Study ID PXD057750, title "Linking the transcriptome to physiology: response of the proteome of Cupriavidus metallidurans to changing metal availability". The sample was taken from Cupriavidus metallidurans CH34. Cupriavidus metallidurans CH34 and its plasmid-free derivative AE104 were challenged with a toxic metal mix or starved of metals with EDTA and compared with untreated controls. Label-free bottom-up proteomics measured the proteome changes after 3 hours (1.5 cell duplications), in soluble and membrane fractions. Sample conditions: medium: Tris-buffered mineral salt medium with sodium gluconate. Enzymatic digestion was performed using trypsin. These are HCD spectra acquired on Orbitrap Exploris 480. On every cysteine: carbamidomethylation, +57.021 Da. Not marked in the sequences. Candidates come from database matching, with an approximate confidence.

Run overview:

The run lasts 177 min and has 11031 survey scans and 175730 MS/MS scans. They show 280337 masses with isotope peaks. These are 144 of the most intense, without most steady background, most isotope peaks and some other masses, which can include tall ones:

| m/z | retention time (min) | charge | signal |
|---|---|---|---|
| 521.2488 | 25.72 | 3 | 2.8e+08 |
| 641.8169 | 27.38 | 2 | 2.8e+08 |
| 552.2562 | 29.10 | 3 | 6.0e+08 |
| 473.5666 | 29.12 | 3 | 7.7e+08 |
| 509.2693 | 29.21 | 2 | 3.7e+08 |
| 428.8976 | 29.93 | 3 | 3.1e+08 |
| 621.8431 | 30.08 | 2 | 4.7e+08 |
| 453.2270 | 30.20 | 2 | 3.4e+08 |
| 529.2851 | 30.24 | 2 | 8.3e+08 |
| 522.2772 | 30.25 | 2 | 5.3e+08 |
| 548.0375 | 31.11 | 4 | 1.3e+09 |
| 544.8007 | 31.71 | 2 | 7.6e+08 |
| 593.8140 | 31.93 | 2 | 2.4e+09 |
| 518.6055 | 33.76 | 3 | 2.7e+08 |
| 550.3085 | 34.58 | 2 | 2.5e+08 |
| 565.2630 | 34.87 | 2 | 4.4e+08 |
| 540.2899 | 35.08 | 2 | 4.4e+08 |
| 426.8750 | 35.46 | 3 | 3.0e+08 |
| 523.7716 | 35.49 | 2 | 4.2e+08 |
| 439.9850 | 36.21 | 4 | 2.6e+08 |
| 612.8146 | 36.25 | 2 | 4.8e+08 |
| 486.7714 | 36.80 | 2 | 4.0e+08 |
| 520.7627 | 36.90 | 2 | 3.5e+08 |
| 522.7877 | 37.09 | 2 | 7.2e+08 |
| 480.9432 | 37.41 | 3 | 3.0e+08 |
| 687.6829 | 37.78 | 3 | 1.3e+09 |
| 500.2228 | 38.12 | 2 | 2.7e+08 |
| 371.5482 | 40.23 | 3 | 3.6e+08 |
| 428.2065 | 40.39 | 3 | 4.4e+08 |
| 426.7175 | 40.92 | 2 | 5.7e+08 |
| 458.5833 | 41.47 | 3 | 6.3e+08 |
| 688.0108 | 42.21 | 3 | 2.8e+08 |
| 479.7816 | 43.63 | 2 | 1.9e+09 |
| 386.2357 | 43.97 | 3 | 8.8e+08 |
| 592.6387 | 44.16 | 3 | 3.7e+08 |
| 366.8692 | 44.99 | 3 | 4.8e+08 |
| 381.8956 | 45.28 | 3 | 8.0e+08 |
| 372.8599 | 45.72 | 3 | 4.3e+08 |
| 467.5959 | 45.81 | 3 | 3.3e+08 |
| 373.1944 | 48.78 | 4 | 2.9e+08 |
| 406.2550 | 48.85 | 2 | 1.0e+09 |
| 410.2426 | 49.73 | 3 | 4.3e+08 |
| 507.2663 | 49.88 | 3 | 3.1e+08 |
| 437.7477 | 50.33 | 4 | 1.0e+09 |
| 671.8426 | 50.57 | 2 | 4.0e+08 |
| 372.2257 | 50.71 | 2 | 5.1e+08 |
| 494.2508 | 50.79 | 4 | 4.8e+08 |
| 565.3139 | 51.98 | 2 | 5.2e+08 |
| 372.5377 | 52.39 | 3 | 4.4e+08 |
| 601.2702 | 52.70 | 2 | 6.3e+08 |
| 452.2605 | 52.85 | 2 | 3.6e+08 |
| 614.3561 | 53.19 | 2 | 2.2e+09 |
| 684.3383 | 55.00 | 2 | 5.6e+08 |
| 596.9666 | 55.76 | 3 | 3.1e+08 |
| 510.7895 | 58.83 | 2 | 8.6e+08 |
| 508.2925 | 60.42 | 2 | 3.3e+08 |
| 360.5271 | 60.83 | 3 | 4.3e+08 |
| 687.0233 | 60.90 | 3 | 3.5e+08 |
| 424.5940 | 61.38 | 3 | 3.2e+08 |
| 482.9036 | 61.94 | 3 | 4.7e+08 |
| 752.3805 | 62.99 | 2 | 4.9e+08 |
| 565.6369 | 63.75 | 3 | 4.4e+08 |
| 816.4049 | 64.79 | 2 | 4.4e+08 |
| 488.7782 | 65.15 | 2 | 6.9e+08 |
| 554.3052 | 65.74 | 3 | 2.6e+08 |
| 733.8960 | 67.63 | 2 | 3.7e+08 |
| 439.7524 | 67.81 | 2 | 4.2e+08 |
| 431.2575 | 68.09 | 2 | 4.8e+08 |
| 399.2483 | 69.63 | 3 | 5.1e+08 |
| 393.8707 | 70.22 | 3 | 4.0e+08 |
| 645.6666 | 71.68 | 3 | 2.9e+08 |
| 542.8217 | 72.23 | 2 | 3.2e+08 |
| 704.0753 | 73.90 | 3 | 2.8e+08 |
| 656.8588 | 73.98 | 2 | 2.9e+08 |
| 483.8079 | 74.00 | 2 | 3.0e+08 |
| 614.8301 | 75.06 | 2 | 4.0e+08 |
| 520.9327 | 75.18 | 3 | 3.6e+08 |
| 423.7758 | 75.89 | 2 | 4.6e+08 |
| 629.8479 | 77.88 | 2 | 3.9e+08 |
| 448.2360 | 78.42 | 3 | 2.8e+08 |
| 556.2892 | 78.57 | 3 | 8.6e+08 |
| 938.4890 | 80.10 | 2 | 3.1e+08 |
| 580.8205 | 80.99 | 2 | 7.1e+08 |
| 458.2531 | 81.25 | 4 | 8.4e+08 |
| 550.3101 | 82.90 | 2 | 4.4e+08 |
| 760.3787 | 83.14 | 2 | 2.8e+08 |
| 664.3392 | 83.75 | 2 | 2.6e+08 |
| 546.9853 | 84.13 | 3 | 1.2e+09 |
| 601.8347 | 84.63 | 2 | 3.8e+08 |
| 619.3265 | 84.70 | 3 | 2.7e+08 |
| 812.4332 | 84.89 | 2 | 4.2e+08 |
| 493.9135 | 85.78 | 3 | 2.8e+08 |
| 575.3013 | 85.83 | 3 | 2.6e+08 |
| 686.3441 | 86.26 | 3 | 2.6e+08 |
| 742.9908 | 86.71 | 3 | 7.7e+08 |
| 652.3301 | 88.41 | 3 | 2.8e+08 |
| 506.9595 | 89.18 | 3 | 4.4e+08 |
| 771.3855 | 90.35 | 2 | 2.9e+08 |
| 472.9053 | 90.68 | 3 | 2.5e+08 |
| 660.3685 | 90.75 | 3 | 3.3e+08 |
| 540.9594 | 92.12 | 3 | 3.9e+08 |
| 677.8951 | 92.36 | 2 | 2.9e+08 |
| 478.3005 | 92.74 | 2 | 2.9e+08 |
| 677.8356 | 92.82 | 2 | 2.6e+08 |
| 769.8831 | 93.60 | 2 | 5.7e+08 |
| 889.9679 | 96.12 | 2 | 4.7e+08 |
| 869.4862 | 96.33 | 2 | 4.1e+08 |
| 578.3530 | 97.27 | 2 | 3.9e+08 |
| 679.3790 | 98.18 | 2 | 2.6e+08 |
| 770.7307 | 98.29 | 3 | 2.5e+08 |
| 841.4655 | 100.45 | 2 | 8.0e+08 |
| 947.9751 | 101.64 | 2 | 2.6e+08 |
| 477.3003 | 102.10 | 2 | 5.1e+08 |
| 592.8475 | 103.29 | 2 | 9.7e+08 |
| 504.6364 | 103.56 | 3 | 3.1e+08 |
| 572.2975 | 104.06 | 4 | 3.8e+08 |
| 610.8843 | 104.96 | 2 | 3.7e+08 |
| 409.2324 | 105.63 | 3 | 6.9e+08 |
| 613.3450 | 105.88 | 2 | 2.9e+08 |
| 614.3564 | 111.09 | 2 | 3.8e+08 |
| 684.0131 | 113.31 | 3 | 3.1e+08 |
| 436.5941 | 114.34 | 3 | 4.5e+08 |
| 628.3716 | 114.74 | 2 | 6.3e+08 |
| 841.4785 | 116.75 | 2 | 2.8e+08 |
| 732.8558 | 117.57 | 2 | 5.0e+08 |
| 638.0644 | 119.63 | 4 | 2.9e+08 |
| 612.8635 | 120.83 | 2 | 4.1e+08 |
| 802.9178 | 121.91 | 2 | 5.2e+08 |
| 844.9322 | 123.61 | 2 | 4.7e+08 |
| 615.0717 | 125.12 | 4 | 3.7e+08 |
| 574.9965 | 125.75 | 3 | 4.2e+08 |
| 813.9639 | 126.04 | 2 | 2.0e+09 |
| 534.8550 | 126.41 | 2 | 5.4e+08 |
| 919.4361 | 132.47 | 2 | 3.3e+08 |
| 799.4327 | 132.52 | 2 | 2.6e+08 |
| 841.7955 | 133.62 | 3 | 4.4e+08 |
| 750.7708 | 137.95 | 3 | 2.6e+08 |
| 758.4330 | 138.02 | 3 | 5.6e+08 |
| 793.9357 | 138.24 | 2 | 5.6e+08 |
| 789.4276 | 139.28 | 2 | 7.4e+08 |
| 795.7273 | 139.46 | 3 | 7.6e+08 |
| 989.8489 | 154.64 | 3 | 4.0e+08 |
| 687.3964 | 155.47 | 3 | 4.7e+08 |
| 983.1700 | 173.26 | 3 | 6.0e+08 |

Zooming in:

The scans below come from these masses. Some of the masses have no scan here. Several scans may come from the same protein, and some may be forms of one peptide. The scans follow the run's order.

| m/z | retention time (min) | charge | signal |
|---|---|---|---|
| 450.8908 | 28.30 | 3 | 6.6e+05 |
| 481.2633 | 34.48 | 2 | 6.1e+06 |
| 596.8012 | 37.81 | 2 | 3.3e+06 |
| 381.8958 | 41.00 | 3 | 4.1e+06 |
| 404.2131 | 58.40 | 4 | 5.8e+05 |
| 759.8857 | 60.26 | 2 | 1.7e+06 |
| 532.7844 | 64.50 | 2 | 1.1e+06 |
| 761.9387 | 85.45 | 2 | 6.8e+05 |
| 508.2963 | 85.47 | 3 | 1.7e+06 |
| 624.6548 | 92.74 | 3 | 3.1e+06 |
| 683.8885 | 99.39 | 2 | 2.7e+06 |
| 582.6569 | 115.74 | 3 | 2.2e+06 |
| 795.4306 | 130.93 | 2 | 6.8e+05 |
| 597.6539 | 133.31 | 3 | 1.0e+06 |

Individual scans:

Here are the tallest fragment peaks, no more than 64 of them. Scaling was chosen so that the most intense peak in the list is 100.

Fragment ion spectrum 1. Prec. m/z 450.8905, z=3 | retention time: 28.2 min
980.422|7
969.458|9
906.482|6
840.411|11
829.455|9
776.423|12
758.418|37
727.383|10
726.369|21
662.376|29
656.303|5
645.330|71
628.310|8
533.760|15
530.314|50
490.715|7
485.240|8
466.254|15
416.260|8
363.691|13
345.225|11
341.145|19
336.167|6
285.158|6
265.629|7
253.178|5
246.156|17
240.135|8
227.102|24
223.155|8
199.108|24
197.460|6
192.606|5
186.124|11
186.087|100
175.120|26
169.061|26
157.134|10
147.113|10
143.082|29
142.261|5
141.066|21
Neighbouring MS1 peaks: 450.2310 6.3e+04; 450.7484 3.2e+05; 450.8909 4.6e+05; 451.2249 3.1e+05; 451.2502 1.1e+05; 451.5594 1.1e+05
Top candidate: ANVPENPVHM[Oxidation]AR (confidence 99%)
Source protein: Arylformamidase (Rmet_2822, Q1LJI1)
Peak labels:
169.061,b2-NH3
175.120,y1
186.087,b2
246.156,y2
265.629,y4++
285.158,b3
341.145,int(PEN)
363.691,y6++
466.254,y4-CH4SO
485.240,y8++
533.760,y9++
662.376,y6-CH4SO
726.369,y6
840.411,y7
969.458,y8

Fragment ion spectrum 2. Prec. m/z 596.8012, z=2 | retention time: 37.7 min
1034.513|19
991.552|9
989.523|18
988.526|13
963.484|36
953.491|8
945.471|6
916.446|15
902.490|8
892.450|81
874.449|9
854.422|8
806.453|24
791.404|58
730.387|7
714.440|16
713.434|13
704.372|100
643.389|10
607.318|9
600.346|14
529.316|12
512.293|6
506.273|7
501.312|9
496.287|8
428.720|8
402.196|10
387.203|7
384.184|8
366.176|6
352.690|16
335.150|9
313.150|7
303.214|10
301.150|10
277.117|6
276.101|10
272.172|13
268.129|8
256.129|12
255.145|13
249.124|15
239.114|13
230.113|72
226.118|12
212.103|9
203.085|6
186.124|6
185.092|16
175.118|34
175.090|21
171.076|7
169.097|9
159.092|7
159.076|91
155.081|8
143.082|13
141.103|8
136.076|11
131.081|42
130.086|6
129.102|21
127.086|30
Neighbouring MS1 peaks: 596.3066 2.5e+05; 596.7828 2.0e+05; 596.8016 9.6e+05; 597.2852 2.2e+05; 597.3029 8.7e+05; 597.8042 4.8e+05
Top candidate: SAAATSPTSFPR (confidence 99%)
Source protein: DUF4124 domain-containing protein (Rmet_2061, Q1LLN6)
Peak labels:
131.081,a2
143.082,int(AA)
159.076,b2
175.118,y1
185.092,int(SP)
212.103,b3-H2O
230.113,b3
255.145,y2-NH3
272.172,y2
301.150,b4
352.690,y6++
384.184,b5-H2O
387.203,y7-H2O++
402.196,b5
506.273,y4
607.318,y5
704.372,y6
791.404,y7
874.449,y8-H2O
892.450,y8
945.471,y9-H2O
963.484,y9

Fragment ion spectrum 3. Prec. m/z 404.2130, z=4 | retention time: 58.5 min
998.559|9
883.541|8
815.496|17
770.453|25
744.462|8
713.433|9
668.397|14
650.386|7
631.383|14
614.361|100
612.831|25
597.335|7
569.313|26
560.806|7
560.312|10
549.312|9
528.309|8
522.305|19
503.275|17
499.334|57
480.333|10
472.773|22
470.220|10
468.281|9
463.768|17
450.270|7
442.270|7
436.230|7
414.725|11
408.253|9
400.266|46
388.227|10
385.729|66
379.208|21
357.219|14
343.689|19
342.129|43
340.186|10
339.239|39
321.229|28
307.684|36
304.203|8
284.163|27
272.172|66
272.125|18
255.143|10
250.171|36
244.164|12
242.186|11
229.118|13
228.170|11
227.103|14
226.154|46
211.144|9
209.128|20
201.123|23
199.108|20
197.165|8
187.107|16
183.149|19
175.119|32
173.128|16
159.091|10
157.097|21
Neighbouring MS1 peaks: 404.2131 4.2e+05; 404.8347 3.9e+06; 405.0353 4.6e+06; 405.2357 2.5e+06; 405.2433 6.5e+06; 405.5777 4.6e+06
Top candidate: HNALIHAAWPDNVR (confidence 90%)
Source protein: Arylformamidase (Rmet_2822, Q1LJI1)
Peak labels:
159.091,Imm-W
175.119,y1
343.689,b6++
379.208,b7++
388.227,y3
414.725,b8++
436.230,b4
549.312,b5

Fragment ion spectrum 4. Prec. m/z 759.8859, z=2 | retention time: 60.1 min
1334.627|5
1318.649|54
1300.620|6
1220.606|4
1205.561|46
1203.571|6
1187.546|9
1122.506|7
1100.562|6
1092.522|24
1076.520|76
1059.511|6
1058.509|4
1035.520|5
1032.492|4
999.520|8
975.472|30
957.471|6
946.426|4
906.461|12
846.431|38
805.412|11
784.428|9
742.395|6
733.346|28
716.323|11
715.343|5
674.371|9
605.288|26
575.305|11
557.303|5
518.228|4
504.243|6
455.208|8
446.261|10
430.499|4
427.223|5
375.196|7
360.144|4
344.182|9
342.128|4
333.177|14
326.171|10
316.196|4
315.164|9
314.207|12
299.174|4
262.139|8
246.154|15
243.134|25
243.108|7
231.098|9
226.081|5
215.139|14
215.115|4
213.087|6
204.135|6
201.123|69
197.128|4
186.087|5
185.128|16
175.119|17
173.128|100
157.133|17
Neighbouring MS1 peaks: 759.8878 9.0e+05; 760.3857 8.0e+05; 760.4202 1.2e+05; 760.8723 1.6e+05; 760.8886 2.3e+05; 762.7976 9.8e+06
Top candidate: TVLETELQTEEAR (confidence 99%)
Source protein: DUF4124 domain-containing protein (Rmet_2061, Q1LLN6)
Peak labels:
173.128,a2
175.119,y1
201.123,b2
213.087,int(ET-H2O)
215.139,int(LE-CO)
231.098,int(ET)
243.134,int(LE)
246.154,y2
314.207,b3
326.171,int(LET-H2O)
344.182,int(LET)
375.196,y3
504.243,y4
605.288,y5
716.323,y6-NH3
733.346,y6
846.431,y7
975.472,y8
1058.509,y9-H2O
1076.520,y9
1187.546,y10-H2O
1205.561,y10
1318.649,y11
Probably co-isolated: LANQGETMVEIADK, 2+, precursor 759.88. Ions: b2 185.128, y2 262.139, y3 333.177, y4 446.261, y5 575.305, y6 674.371, y7 805.412, y8 906.461, y10 1092.522, y12 1334.627

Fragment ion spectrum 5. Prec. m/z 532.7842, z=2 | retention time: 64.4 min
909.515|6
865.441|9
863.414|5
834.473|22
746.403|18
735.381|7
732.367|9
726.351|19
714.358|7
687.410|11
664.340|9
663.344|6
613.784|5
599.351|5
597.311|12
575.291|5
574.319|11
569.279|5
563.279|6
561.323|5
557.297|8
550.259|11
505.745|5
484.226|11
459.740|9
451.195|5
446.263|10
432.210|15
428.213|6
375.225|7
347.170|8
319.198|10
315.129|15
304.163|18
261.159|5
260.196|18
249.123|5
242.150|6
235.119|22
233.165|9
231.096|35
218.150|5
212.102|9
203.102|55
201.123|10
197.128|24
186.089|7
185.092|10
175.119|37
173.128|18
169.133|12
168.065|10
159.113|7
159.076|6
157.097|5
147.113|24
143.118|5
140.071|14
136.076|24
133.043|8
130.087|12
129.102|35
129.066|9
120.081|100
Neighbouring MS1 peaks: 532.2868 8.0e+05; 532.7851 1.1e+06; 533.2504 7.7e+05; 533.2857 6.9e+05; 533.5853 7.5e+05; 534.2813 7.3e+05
Top candidate: TEFLQADLK (confidence 99%)
Source protein: Arylformamidase (Rmet_2822, Q1LJI1)
Peak labels:
120.081,Imm-F
129.102,y1-H2O
130.087,y1-NH3
147.113,y1
203.102,a2
231.096,b2
260.196,y2
315.129,int(QAD)
375.225,y3
428.213,int(LQAD)
446.263,y4
557.297,y5-NH3
574.319,y5
687.410,y6
834.473,y7
Probably co-isolated: HPSEVLSVGQEITAK, 3+, precursor 532.29. Ions: y2 218.150, b2 235.119, y3 319.198, b4 451.195, b5 550.259, y5 561.323, b6 663.344, y7 746.403

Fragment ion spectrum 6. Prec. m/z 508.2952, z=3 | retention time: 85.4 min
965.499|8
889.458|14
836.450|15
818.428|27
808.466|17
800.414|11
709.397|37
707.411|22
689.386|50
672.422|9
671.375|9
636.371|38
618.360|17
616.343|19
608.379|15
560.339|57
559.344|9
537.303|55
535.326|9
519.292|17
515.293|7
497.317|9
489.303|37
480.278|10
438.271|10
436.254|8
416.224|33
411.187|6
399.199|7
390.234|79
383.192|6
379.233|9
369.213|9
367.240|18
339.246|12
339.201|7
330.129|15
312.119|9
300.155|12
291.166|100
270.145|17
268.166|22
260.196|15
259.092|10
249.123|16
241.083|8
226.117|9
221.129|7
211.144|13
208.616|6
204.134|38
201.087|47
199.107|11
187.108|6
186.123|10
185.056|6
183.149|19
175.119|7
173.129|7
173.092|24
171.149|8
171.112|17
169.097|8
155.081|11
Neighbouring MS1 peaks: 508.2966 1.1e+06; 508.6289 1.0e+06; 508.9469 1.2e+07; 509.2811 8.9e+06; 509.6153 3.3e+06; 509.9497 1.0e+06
Top candidate: RLNLPDVVTVPGSR (confidence 90%)
Source protein: DUF4124 domain-containing protein (Rmet_2061, Q1LLN6)
Peak labels:
175.119,y1
208.616,y4++
399.199,y4-NH3
416.224,y4
497.317,b4
515.293,y5
616.343,y6
709.397,b6
808.466,b7

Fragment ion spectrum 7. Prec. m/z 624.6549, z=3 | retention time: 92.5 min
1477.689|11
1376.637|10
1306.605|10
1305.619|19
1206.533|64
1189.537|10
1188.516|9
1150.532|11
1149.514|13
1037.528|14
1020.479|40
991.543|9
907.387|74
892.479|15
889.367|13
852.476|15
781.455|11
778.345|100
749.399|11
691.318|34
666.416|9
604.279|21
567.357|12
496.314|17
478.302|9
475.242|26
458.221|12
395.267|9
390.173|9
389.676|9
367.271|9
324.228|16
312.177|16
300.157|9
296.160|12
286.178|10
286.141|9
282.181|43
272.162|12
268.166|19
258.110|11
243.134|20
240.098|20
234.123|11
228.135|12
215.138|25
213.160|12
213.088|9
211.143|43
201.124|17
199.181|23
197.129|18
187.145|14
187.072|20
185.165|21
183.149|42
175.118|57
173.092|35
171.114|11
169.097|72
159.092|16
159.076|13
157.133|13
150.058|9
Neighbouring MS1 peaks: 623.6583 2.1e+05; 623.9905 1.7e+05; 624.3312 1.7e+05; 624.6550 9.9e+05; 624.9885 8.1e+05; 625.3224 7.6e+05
Top candidate: APLITAVGELESSEYHR (confidence 99%)
Source protein: Arylformamidase (Rmet_2822, Q1LJI1)
Peak labels:
159.076,int(GE-CO)
169.097,b2
171.114,int(AV)
173.092,int(TA)
175.118,y1
183.149,int(PL-CO)
187.072,int(GE)
187.145,int(IT-CO)
197.129,int(IT-H2O)
211.143,int(PL)
215.138,int(IT)
228.135,int(AVG)
243.134,int(EL)
268.166,int(ITA-H2O)
272.162,int(TAV)
282.181,b3
286.141,int(VGE)
286.178,int(ITA)
300.157,int(GEL)
312.177,y2
324.228,int(PLI)
367.271,a4
389.676,y6++
395.267,b4
475.242,y3
478.302,b5-H2O
496.314,b5
567.357,b6
604.279,y4
666.416,b7
691.318,y5
778.345,y6
852.476,b9
889.367,y7-H2O
907.387,y7
1020.479,y8
1149.514,y9
1188.516,y10-H2O
1206.533,y10
1305.619,y11
1376.637,y12
1477.689,y13

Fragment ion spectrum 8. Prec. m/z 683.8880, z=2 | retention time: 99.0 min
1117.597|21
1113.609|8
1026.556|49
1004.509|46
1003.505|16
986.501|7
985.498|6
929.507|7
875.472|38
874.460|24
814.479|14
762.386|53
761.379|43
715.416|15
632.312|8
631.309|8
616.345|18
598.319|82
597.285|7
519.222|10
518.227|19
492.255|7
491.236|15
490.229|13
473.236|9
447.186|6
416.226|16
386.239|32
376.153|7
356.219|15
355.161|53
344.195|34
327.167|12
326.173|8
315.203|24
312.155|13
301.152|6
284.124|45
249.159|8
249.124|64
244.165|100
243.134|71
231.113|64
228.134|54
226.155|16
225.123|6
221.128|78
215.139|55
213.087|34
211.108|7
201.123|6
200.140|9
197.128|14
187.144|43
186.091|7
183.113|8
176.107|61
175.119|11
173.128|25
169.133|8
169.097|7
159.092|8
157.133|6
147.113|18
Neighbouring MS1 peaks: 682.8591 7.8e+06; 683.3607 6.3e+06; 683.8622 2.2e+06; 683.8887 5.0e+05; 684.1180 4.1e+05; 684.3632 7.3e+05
Against scan 6, the neutral mass is about 156.10 Da lighter. The peaks in common include scan 6's y1, y4 and y6.
Top candidate: LNLPDVVTVPGSR (confidence 99%)
Source protein: DUF4124 domain-containing protein (Rmet_2061, Q1LLN6)
Peak labels:
175.119,y1
200.140,a2
211.108,b2-NH3
228.134,b2
416.226,y4
616.345,y6
715.416,y7
814.479,y8
929.507,y9
1026.556,y10
Probably co-isolated: FTIELYPDAAPK, 2+, precursor 682.86. Ions: y1 147.113, y2 244.165, b2 249.124, y3 315.203, y4 386.239, y6 598.319, y7 761.379, y9 1003.505

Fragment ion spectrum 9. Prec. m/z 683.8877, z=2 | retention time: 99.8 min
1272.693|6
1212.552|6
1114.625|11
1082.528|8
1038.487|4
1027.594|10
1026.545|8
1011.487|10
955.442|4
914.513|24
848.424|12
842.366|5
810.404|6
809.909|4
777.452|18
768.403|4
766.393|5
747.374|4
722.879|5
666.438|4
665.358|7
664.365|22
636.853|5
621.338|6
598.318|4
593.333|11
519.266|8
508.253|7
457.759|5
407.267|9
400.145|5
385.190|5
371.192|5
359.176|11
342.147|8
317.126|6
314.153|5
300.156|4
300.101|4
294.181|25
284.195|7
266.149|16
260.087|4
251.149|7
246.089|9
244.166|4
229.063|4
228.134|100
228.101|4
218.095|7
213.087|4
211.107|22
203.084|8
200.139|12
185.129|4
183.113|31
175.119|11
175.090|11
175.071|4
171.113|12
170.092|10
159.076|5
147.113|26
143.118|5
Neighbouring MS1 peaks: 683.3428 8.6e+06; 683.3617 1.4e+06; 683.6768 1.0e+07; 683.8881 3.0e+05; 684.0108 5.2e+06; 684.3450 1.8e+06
The same precursor as scan 8. The peaks in common include that scan's b2, y1 and y10.
Top candidate: LNLPDVVTVPGSR (confidence 90%)
Source protein: DUF4124 domain-containing protein (Rmet_2061, Q1LLN6)
Peak labels:
175.119,y1
200.139,a2
211.107,b2-NH3
228.134,b2
300.156,y6-NH3++
1026.545,y10

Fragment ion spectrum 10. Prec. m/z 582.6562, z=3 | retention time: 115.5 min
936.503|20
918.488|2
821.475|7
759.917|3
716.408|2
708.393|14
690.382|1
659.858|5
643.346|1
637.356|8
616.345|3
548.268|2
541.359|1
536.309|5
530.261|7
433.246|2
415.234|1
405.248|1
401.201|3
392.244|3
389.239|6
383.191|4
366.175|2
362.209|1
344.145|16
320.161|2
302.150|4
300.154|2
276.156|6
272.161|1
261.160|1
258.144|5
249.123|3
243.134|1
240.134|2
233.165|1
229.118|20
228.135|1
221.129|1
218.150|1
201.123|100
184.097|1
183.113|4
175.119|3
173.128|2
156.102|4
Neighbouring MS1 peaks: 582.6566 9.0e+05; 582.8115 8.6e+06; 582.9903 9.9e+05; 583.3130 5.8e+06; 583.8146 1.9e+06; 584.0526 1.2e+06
Top candidate: GGLSISGLYDLEPLRR (confidence 90%)
Source protein: Arylformamidase (Rmet_2822, Q1LJI1)
Peak labels:
175.119,y1
228.135,b3
392.244,y6++
541.359,y4
616.345,y10++
659.858,y11++
716.408,y12++
759.917,y13++
Probably co-isolated: DIDLATFIEK, 2+, precursor 582.81. Ions: b2 229.118, y2 276.156, b3 344.145, y3 389.239, y4 536.309, y5 637.356, y6 708.393, y7 821.475, y8 936.503

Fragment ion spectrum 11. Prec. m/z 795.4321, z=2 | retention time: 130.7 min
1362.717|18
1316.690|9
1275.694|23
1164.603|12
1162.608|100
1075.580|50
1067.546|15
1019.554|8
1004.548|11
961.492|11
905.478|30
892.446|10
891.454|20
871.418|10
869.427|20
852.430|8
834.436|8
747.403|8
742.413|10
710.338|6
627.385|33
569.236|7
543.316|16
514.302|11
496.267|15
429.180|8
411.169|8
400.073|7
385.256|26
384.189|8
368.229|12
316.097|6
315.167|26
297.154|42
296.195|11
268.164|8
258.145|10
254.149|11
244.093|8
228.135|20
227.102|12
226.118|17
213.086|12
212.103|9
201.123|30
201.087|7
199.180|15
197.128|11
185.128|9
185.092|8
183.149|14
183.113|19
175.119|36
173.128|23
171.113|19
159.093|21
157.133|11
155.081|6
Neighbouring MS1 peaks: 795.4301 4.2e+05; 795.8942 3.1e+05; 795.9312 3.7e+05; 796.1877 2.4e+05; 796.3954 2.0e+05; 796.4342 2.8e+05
Against scan 10, the neutral mass is about 156.10 Da lighter. Shared peaks include scan 10's b3 and y1. Moved by the same mass: that scan's y4 to 385.256 (y3 here).
Top candidate: GGLSISGLYDLEPLR (confidence 99%)
Source protein: Arylformamidase (Rmet_2822, Q1LJI1)
Peak labels:
171.113,int(GL)
173.128,int(LS-CO)
175.119,y1
183.113,int(LS-H2O)
201.123,int(LS)
227.102,int(EP)
228.135,b3
258.145,int(GLS)
297.154,b4-H2O
315.167,b4
368.229,y3-NH3
385.256,y3
514.302,y4
627.385,y5
742.413,y6
905.478,y7
1075.580,y9
1162.608,y10
1275.694,y11
1362.717,y12

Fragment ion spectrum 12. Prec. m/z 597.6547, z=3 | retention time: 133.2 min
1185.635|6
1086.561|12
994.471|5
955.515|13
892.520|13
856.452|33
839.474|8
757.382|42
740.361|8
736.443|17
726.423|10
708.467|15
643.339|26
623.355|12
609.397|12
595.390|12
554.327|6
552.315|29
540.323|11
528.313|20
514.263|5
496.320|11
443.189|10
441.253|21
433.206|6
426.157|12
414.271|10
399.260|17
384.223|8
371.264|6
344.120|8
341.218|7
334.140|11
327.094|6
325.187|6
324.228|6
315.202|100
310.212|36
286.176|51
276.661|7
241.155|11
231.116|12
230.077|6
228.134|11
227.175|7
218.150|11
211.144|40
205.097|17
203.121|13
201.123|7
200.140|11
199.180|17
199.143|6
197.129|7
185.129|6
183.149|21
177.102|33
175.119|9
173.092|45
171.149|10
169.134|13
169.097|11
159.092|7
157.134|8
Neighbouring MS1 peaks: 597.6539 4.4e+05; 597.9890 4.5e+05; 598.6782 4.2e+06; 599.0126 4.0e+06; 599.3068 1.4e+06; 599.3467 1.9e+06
Top candidate: not identified

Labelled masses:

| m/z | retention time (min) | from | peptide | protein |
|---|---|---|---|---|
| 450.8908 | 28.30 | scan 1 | ANVPENPVHM[Oxidation]AR | Arylformamidase (Q1LJI1) |
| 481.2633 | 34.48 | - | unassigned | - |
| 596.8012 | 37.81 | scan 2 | SAAATSPTSFPR | DUF4124 domain-containing protein (Q1LLN6) |
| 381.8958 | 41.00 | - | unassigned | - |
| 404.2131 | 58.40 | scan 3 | HNALIHAAWPDNVR | Arylformamidase (Q1LJI1) |
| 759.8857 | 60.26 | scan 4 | TVLETELQTEEAR | DUF4124 domain-containing protein (Q1LLN6) |
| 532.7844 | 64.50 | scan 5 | TEFLQADLK | Arylformamidase (Q1LJI1) |
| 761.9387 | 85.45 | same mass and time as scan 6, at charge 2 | RLNLPDVVTVPGSR | DUF4124 domain-containing protein (Q1LLN6) |
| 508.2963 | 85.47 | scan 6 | RLNLPDVVTVPGSR | DUF4124 domain-containing protein (Q1LLN6) |
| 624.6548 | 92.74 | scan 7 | APLITAVGELESSEYHR | Arylformamidase (Q1LJI1) |
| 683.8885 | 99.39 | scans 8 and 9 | LNLPDVVTVPGSR | DUF4124 domain-containing protein (Q1LLN6) |
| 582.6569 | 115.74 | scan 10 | GGLSISGLYDLEPLRR | Arylformamidase (Q1LJI1) |
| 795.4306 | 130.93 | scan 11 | GGLSISGLYDLEPLR | Arylformamidase (Q1LJI1) |
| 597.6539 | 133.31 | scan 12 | unassigned | - |

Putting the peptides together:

- Scans 1, 3, 5, 7, 10 and 11: 6 peptides of Arylformamidase (Rmet_2822, Q1LJI1). These scans cover residues 37-48, 204-228 and 248-278 of its 313 residues.
- Scans 2, 4, 6, 8 and 9: 4 peptides of DUF4124 domain-containing protein (Rmet_2061, Q1LLN6). These scans cover residues 41-54, 64-75 and 90-102 of its 157 residues.